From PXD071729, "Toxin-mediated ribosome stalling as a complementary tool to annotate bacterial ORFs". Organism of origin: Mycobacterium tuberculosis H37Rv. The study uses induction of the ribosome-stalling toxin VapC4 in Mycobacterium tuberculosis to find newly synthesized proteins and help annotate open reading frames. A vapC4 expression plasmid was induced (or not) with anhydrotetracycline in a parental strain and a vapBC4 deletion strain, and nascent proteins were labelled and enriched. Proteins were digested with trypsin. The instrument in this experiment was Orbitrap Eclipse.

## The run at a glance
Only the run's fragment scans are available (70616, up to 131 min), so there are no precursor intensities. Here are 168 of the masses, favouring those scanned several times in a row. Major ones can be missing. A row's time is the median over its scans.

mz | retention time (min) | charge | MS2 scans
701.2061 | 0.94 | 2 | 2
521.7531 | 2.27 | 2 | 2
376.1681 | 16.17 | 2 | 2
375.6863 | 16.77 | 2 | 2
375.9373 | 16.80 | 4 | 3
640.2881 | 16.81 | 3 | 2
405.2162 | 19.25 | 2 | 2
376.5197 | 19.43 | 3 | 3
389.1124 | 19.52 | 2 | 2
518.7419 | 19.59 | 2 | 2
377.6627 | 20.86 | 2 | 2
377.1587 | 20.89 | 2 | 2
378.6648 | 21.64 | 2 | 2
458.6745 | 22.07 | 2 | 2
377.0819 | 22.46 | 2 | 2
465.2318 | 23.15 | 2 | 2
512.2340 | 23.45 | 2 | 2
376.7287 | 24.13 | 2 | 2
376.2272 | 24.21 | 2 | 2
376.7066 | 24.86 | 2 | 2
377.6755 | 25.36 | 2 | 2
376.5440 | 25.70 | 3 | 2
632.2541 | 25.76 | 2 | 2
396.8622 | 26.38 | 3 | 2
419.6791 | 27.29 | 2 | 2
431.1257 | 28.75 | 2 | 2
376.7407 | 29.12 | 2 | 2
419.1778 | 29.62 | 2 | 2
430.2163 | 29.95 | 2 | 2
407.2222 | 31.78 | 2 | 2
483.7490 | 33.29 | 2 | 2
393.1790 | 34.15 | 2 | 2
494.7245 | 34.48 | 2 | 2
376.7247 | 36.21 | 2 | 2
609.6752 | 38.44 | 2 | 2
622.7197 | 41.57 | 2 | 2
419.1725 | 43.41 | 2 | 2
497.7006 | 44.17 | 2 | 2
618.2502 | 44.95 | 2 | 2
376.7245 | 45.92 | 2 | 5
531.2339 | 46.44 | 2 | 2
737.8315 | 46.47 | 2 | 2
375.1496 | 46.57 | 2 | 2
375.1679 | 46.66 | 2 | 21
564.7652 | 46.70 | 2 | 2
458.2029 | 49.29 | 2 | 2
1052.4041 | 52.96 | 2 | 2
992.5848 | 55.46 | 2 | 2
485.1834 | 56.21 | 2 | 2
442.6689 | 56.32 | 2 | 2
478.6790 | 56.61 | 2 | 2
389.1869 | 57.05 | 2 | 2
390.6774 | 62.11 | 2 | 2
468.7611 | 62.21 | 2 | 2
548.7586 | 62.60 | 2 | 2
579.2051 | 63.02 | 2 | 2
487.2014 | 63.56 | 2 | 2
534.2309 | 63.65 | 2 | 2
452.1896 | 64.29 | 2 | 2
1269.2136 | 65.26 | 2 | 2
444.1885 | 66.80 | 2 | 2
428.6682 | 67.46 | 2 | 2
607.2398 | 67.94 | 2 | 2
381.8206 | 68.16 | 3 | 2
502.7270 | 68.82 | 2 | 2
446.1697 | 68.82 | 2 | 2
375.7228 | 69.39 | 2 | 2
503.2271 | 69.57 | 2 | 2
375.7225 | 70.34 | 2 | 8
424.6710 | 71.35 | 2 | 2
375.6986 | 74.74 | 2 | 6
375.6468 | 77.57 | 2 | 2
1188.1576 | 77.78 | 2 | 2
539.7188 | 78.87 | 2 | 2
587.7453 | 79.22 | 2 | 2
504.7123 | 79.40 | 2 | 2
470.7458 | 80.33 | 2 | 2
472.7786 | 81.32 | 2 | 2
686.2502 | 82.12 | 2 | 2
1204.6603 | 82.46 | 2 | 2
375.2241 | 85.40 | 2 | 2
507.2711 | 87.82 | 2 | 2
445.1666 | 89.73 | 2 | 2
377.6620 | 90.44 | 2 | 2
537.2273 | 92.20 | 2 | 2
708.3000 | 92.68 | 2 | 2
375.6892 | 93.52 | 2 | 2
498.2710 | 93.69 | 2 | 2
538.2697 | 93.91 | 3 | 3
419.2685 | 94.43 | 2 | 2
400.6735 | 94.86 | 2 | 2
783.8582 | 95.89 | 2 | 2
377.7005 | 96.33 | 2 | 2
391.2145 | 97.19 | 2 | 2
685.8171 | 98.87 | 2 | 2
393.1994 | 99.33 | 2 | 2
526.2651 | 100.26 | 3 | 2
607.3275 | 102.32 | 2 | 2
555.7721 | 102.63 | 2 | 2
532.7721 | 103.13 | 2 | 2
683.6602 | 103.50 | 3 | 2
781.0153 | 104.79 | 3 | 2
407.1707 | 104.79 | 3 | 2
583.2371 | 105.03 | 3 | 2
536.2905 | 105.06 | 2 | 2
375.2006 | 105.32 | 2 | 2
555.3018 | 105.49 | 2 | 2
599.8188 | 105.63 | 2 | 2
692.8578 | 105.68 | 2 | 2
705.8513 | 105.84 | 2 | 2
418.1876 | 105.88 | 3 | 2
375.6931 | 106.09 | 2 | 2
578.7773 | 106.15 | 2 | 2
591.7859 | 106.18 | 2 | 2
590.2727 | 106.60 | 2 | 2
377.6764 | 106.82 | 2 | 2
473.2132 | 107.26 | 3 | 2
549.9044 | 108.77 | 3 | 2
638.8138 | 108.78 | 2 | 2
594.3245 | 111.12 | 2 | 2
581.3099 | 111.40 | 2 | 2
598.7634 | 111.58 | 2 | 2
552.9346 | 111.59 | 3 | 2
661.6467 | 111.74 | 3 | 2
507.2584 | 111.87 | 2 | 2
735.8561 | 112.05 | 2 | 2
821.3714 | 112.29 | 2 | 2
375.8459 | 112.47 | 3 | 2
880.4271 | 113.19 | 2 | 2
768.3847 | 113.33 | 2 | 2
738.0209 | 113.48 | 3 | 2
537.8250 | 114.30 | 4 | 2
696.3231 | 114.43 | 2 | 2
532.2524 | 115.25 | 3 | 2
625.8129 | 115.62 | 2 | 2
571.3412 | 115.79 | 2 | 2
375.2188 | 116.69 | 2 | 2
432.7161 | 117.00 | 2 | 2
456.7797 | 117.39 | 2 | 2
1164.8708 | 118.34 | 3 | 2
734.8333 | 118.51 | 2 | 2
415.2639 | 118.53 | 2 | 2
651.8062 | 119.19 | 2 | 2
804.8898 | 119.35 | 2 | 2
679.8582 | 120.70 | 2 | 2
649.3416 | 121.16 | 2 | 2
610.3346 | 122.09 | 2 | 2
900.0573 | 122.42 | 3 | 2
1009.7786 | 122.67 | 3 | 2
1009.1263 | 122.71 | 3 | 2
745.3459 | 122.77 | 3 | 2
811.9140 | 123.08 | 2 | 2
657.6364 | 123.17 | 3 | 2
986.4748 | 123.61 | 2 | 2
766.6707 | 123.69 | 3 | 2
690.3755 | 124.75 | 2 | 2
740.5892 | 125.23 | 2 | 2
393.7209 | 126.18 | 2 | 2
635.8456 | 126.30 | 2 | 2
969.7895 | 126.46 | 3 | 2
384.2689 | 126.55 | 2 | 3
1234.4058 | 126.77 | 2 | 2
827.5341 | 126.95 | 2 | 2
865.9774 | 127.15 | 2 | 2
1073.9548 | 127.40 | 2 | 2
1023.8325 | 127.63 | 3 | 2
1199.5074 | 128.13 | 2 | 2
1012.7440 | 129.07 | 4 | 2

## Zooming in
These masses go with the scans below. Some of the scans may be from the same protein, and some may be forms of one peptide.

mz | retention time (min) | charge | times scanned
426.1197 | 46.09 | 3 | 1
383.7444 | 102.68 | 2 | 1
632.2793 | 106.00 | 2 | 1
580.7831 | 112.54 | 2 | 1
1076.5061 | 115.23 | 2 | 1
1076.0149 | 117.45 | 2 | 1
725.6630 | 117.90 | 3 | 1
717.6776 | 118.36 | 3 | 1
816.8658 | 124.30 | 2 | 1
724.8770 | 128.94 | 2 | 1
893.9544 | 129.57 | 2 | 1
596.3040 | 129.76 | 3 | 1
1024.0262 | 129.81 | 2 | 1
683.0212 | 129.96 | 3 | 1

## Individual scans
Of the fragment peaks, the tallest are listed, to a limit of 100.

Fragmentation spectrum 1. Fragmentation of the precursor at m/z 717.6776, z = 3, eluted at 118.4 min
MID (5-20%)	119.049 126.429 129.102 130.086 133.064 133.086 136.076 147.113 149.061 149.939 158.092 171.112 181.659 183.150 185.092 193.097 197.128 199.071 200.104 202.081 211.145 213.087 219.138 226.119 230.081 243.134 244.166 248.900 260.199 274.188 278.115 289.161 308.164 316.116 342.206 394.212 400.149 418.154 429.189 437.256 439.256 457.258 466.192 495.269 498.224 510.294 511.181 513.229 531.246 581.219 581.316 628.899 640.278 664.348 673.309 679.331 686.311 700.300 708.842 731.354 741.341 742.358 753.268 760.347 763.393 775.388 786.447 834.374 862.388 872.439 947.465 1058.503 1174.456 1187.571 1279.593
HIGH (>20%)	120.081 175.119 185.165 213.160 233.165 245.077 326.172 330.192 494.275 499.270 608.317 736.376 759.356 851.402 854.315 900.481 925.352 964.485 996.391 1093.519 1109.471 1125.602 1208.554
Call: IVESGGSELADELDQNGYVR
Confidence: very strong
Protein: Probable conserved ATP-binding protein ABC transporter (Rv1463, O53154)
Peak identities:
851.402	y7
736.376	y6
185.165	a2
608.317	y5
175.119	y1
964.485	y8
494.275	y4
1208.554	y10
759.356	b8
1093.519	y9
213.160	b2
1279.593	y11
872.439	b9
274.188	y2
741.341	b8-H2O
136.076	imm Y
834.374	y7-NH3
947.465	y8-NH3
731.354	a8
342.206	b3
1058.503	b11
437.256	y3
316.116	internal ADE
202.081	internal SGG
158.092	y1-NH3

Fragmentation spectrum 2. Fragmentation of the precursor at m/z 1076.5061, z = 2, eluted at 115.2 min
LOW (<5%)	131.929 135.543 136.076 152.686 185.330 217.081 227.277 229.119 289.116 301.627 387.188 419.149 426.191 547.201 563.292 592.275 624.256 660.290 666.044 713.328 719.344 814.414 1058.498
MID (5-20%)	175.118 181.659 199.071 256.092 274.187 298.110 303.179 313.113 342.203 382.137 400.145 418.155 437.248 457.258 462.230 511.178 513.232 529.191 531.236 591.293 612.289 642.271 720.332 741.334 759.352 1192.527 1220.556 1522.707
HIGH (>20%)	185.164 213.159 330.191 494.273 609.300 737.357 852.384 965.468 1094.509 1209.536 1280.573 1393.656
Relative to scan 1, this peptide measures about 0.99 Da heavier. Shared peaks include scan 1's b2, b3, b8, b11, y1, y2, y3 and y4. Moved by the same mass: that scan's y5 to 609.300, y6 to 737.357, y7 to 852.384, y8 to 965.468, y9 to 1094.509.
Call: IVESGGSELADELDQN[Deamidated]GYVR
Confidence: very strong
Protein: Probable conserved ATP-binding protein ABC transporter (Rv1463, O53154)
Peak identities:
494.273	y4
737.357	y6
1280.573	y11
1209.536	y10
185.164	a2
852.384	y7
1094.509	y9
213.159	b2
609.300	y5
1393.656	y12
965.468	y8
175.118	y1
720.332	y6-NH3
274.187	y2
342.203	b3
199.071	internal ES-H2O
1522.707	y13
741.334	b8-H2O
759.352	b8
437.248	y3
136.076	imm Y
217.081	internal ES
592.275	y5-NH3
387.188	internal GSEL
1058.498	b11
229.119	internal VE
289.116	internal SGGS

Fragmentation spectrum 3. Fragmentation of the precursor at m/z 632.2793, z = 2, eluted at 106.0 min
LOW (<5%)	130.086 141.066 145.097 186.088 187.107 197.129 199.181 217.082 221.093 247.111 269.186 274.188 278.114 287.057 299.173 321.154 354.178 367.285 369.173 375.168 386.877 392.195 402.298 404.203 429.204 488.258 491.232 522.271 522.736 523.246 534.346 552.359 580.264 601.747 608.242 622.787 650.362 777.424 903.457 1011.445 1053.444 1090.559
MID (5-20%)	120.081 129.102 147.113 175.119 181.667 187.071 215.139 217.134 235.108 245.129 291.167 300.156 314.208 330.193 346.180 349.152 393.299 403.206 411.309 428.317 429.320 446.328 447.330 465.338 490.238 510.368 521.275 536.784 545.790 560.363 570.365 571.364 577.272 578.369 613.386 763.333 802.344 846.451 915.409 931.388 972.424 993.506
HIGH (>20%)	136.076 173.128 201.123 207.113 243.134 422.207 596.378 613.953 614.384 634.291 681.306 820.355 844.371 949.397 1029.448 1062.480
Call: AYGGAYC[Carbamidomethyl]VMGSK
Confidence: very strong
Protein: Biotin-dependent acetyl-/propionyl-coenzyme A carboxylase beta5 subunit (accD5, P9WQH7)
Peak identities:
1029.448	y10
207.113	a2
136.076	imm Y
844.371	y7
681.306	y6
422.207	y4
972.424	y9
291.167	y3
521.275	y5
235.108	b2
129.102	y1-H2O
915.409	y8
349.152	b4
147.113	y1
375.168	internal VMGS
1011.445	y10-H2O
130.086	y1-NH3
321.154	a4
278.114	internal YGG
186.088	internal GGA
Probable co-eluting peptide: SLLEGEGSSGGGGR (2+), giving y1 175.119, b2 201.123, b3 314.208, y5 403.206, y6 490.238, y7 577.272, y8 634.291, y9 763.333, y10 820.355, y11 949.397, y12 1062.480

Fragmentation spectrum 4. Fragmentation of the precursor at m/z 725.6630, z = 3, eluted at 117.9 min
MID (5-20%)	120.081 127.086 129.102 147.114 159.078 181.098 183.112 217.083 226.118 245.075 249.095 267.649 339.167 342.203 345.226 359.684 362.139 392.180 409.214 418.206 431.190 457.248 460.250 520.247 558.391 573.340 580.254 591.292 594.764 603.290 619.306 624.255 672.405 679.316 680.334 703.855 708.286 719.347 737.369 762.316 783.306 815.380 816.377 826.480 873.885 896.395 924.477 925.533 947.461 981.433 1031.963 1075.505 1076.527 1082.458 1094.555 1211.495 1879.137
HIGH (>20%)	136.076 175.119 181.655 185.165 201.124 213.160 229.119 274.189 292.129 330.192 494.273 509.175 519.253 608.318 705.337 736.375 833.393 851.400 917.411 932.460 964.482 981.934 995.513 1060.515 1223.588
Compared with scan 1, the neutral mass is about 23.96 Da heavier. The peaks in common include scan 1's b3, y1, y2, y4, y5, y6, y7 and y8. Shifted by that mass: that scan's b8 to 783.306, b9 to 896.395, b11 to 1082.458.
Call: IVESGGSELADELDQNGYVR with an aluminium ion in place of three protons (+23.958 Da) (unlocalised)
Confidence: strong
Protein: Probable conserved ATP-binding protein ABC transporter (Rv1463, O53154)
Peak identities:
185.165	a2
833.393	y7-H2O
175.119	y1
851.400	y7
201.124	internal VE-CO
213.160	b2
736.375	y6
608.318	y5
136.076	imm Y
494.273	y4
981.934	y18++
917.411	y17++
274.189	y2
964.482	y8
229.119	internal VE
719.347	y6-NH3
783.306	b8
896.395	b9
1075.505	y9-H2O
1082.458	b11
342.203	b3
1211.495	b12
873.885	y16++
591.292	y5-NH3
947.461	y8-NH3
245.075	internal DE
217.083	internal ES

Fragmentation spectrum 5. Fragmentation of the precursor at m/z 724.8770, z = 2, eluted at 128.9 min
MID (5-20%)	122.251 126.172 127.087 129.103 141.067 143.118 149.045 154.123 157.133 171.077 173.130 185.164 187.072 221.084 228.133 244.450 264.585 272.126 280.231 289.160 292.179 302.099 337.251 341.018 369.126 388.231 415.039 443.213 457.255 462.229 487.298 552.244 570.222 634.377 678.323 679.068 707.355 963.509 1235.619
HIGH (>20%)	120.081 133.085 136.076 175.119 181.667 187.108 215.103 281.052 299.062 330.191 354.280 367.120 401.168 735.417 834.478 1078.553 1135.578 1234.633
Call: DVVGDEVTFVVNR
Confidence: strong
Protein: FO synthase (fbiC, P9WP77)
Peak identities:
1135.578	y10
187.108	a2
735.417	y6
120.081	imm F
834.478	y7
215.103	b2
175.119	y1
1234.633	y11
1078.553	y9
401.168	internal VGDE
302.099	internal GDE
634.377	y5
388.231	y3
963.509	y8
272.126	internal VGD
487.298	y4
289.160	y2

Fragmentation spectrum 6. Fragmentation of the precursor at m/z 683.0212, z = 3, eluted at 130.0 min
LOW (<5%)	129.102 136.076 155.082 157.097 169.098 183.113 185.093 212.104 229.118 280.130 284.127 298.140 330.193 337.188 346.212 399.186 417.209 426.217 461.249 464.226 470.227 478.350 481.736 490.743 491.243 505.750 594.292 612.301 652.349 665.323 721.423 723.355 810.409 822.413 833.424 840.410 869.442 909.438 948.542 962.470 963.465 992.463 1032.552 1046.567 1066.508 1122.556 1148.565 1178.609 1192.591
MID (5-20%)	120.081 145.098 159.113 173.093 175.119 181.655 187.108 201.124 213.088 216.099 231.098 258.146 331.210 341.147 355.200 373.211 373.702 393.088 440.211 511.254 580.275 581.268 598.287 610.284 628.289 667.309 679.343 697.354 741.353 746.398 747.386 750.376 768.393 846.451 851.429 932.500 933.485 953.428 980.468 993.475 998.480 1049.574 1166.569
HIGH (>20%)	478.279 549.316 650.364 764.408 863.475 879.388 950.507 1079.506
Call: VGTPNEVATEVSVNTAFGVR
Confidence: very strong
Protein: 3-isopropylmalate dehydrogenase (leuB, P9WKK9)
Peak identities:
764.408	y7
950.507	y9
549.316	y5
478.279	y4
650.364	y6
863.475	y8
175.119	y1
747.386	y7-NH3
746.398	y7-H2O
933.485	y9-NH3
980.468	b10-H2O
998.480	b10
355.200	b4
331.210	y3
679.343	b7-H2O
1049.574	y10
851.429	b9-H2O
1166.569	b12-H2O
341.147	internal PNE
201.124	internal EV-CO
159.113	internal VS-CO
598.287	b6
750.376	b8-H2O
697.354	b7
932.500	y9-H2O
173.093	internal AT
846.451	y8-NH3
768.393	b8
145.098	internal AT-CO
580.275	b6-H2O
231.098	internal TE
511.254	internal PNEVA
120.081	imm F
213.088	internal TE-H2O
258.146	b3
373.702	y7-H2O++
187.108	internal VS
216.099	internal NT
157.097	b2
612.301	internal PNEVAT
155.082	internal AT-H2O
212.104	internal PN
169.098	internal VS-H2O
337.188	b4-H2O
1032.552	y10-NH3
229.118	internal EV
1178.609	y11
869.442	b9
461.249	y4-NH3
129.102	a2

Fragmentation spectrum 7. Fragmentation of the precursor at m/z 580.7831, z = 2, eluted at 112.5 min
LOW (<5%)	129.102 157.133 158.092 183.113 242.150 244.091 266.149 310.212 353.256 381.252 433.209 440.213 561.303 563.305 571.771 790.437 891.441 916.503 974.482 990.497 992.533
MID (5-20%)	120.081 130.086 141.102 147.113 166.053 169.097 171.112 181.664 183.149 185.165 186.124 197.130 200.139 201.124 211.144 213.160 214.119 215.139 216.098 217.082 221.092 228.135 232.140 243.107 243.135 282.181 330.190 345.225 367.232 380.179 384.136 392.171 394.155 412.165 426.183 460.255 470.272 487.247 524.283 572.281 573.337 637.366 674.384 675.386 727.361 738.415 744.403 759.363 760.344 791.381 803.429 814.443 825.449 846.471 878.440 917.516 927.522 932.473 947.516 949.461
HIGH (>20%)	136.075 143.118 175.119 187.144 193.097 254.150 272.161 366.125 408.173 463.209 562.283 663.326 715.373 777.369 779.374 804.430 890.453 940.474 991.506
Call: GYDSTLSYVR
Confidence: strong
Protein: FO synthase (fbiC, P9WP77)
Peak identities:
193.097	a2
175.119	y1
136.075	imm Y
940.474	y8
825.449	y7
524.283	y4
637.366	y5
738.415	y6
221.092	b2
158.092	y1-NH3
Probable co-eluting peptide: GANIEIAVTDR (2+), giving b3 243.107, y5 561.303, y6 674.384, y7 803.429

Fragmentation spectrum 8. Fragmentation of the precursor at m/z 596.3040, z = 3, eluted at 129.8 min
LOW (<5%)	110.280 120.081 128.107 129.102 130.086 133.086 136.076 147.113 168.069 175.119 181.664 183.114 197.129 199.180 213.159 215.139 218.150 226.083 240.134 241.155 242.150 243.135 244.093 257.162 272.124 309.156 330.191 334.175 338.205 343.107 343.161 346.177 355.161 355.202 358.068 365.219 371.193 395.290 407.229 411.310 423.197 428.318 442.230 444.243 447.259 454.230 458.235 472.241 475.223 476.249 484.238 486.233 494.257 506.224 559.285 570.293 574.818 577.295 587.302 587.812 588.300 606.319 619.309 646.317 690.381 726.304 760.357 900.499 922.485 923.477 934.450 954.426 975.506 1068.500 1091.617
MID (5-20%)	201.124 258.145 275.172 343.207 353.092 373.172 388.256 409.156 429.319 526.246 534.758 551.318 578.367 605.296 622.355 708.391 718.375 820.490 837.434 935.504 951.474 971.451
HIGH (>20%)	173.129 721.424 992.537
Call: ELLSYLPPNNSTDAPR
Confidence: strong
Protein: Biotin-dependent acetyl-/propionyl-coenzyme A carboxylase beta5 subunit (accD5, P9WQH7)
Peak identities:
534.758	y10++
343.207	y3
526.246	y10-NH3++
971.451	y9
1068.500	y10
215.139	a2
559.285	y5
486.233	y9++
136.076	imm Y
760.357	y7
646.317	y6
175.119	y1
458.235	y4
243.135	b2
588.300	b5-H2O
954.426	y9-NH3
338.205	b3-H2O
606.319	b5

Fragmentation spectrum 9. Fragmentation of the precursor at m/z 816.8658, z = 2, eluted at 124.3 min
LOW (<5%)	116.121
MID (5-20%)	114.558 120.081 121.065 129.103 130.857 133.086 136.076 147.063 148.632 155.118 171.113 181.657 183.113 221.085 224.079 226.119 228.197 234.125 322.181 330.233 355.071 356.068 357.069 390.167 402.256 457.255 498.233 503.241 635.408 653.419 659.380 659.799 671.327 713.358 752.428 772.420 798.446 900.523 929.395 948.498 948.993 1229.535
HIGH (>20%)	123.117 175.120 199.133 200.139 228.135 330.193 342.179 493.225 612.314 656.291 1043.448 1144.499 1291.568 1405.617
Call: NINFTNIC[Carbamidomethyl]YTGC[Carbamidomethyl]R
Confidence: very strong
Protein: FO synthase (fbiC, P9WP77)
Peak identities:
200.139	a2
1144.499	y9
1043.448	y8
1405.617	y11
1291.568	y10
228.135	b2
175.120	y1
493.225	y4
342.179	b3
656.291	y5
929.395	y7
120.081	imm F
136.076	imm Y

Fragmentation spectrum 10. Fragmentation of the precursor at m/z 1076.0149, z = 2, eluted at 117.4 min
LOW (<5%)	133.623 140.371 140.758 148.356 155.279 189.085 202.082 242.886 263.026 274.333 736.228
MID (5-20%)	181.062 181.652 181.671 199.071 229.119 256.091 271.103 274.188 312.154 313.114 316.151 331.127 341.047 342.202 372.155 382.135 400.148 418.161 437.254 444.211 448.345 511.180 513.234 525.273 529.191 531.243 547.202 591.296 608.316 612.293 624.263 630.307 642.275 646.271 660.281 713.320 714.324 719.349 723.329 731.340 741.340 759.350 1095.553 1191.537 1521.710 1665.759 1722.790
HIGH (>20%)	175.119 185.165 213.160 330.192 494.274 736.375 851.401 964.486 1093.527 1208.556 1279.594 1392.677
The same neutral mass as scan 1, in a different charge state. Shared peaks include scan 1's y4, y5, y6, y7, y8, y9, y10 and y11.
Call: IVESGGSELADELDQNGYVR
Confidence: very strong
Protein: Probable conserved ATP-binding protein ABC transporter (Rv1463, O53154)
Peak identities:
1279.594	y11
736.375	y6
185.165	a2
1208.556	y10
851.401	y7
213.160	b2
1093.527	y9
964.486	y8
1392.677	y12
175.119	y1
494.274	y4
608.316	y5
274.188	y2
719.349	y6-NH3
741.340	b8-H2O
342.202	b3
759.350	b8
437.254	y3
1521.710	y13
316.151	internal VES
1191.537	y10-NH3
1722.790	y16
630.307	b7
229.119	internal VE
331.127	internal ESGG
1665.759	y15
202.082	internal SGG

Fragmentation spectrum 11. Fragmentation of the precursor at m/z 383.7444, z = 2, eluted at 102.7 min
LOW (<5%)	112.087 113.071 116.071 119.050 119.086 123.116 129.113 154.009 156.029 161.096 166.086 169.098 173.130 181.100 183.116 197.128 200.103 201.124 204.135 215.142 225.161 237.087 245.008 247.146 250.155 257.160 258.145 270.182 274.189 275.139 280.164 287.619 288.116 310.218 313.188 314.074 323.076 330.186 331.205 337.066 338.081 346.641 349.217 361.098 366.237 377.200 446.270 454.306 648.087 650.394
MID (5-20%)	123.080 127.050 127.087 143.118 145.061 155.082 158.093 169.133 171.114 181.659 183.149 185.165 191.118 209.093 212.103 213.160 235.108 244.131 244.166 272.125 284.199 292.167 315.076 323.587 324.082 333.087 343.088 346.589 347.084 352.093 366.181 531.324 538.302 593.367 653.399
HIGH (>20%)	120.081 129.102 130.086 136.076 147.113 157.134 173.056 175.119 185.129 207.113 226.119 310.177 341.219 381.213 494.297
Call: IAQLPPK
Confidence: very strong
Protein: Biotin-dependent acetyl-/propionyl-coenzyme A carboxylase beta5 subunit (accD5, P9WQH7)
Peak identities:
147.113	y1
129.102	y1-H2O
341.219	y3
130.086	y1-NH3
185.129	b2
157.134	a2
244.166	y2
653.399	y6
454.306	y4
313.188	b3
Probable co-eluting peptide: DGVIAYK (2+), giving b2 173.056, b3 272.125, y2 310.177, y3 381.213, y4 494.297, y5 593.367

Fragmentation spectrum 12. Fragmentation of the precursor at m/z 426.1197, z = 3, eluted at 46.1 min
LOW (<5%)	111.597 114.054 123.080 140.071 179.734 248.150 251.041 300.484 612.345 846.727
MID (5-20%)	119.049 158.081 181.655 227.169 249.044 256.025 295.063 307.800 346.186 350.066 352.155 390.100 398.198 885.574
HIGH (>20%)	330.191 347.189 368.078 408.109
Call: unassigned

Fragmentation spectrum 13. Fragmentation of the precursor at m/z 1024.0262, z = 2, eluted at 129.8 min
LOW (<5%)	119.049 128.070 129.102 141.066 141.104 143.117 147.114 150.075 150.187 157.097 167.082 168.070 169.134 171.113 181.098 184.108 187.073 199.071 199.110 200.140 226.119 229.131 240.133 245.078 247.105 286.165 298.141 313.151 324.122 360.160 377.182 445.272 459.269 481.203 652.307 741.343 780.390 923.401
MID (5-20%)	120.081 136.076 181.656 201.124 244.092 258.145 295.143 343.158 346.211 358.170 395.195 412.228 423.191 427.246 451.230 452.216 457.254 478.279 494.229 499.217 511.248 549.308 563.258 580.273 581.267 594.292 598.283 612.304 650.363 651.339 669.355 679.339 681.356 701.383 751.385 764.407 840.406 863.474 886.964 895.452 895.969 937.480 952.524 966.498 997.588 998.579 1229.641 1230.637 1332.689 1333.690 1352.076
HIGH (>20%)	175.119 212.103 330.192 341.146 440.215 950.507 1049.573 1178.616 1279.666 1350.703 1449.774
The same neutral mass as scan 6, at another charge and at about the same time. Shared peaks include that scan's y1, y4, y6, y7, y8, y9, y10 and y11.
Call: VGTPNEVATEVSVNTAFGVR
Confidence: very strong
Protein: 3-isopropylmalate dehydrogenase (leuB, P9WKK9)
Peak identities:
1350.703	y13
341.146	internal PNE
1279.666	y12
950.507	y9
1049.573	y10
1178.616	y11
440.215	internal PNEV
212.103	internal PN
1449.774	y14
175.119	y1
679.339	b7-H2O
764.407	y7
580.273	b6-H2O
511.248	internal PNEVA
863.474	y8
1333.690	y13-H2O 13C
120.081	imm F
244.092	internal NE
478.279	y4
598.283	b6
295.143	internal TPN-H2O
258.145	b3
1332.689	y13-H2O
451.230	b5-H2O
452.216	b5-NH3
650.363	y6
895.452	y17++
313.151	internal TPN
129.102	a2
143.117	internal VA-CO
240.133	b3-H2O
377.182	internal TAFG
171.113	internal VA
184.108	internal PN-CO
157.097	b2

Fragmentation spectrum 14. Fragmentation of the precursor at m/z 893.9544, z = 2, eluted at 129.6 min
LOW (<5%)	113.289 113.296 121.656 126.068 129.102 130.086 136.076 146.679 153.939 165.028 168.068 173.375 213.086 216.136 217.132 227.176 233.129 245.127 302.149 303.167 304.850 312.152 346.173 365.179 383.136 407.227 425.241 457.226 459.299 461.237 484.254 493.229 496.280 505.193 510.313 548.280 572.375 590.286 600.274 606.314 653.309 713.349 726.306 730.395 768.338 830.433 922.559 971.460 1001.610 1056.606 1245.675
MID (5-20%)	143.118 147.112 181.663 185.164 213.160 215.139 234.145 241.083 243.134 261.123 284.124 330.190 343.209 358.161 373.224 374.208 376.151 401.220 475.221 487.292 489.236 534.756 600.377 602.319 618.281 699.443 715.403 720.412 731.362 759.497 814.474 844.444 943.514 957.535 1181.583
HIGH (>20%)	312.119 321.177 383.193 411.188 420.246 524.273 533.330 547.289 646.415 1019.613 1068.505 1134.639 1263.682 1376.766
The same neutral mass as scan 8, at another charge and at about the same time. Shared peaks include scan 8's b2, b5, y3, y9, y10 and y10++.
Call: ELLSYLPPNNSTDAPR
Confidence: strong
Protein: Biotin-dependent acetyl-/propionyl-coenzyme A carboxylase beta5 subunit (accD5, P9WQH7)
Peak identities:
1068.505	y10
243.134	b2
534.756	y10++
215.139	a2
1181.583	y11
343.209	y3
425.241	b4-H2O
971.460	y9
606.314	b5
136.076	imm Y

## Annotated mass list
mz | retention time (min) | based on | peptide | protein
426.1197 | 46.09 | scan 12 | no label | -
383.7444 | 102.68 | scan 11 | IAQLPPK | accD5
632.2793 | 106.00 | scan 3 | AYGGAYC[Carbamidomethyl]VMGSK | accD5
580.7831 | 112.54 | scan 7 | GYDSTLSYVR | fbiC
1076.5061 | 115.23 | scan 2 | IVESGGSELADELDQN[Deamidated]GYVR | Probable conserved ATP-binding protein ABC transporter (O53154)
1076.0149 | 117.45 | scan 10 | IVESGGSELADELDQNGYVR | Probable conserved ATP-binding protein ABC transporter (O53154)
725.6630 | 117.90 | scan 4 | IVESGGSELADELDQNGYVR with an aluminium ion in place of three protons (+23.958 Da) (unlocalised) | Probable conserved ATP-binding protein ABC transporter (O53154)
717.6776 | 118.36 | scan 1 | IVESGGSELADELDQNGYVR | Probable conserved ATP-binding protein ABC transporter (O53154)
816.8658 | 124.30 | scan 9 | NINFTNIC[Carbamidomethyl]YTGC[Carbamidomethyl]R | fbiC
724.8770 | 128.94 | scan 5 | DVVGDEVTFVVNR | fbiC
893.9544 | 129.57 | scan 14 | ELLSYLPPNNSTDAPR | accD5
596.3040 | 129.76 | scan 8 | ELLSYLPPNNSTDAPR | accD5
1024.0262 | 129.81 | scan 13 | VGTPNEVATEVSVNTAFGVR | leuB
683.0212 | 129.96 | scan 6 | VGTPNEVATEVSVNTAFGVR | leuB

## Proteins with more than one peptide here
- Scans 3, 8, 11 and 14: 3 peptides of Biotin-dependent acetyl-/propionyl-coenzyme A carboxylase beta5 subunit (accD5, P9WQH7). These scans cover residues 264-279, 431-442 and 535-541 of its 548 residues.
- Scans 5, 7 and 9: 3 peptides of FO synthase (fbiC, P9WP77). These scans cover residues 166-175 and 538-563 of its 856 residues.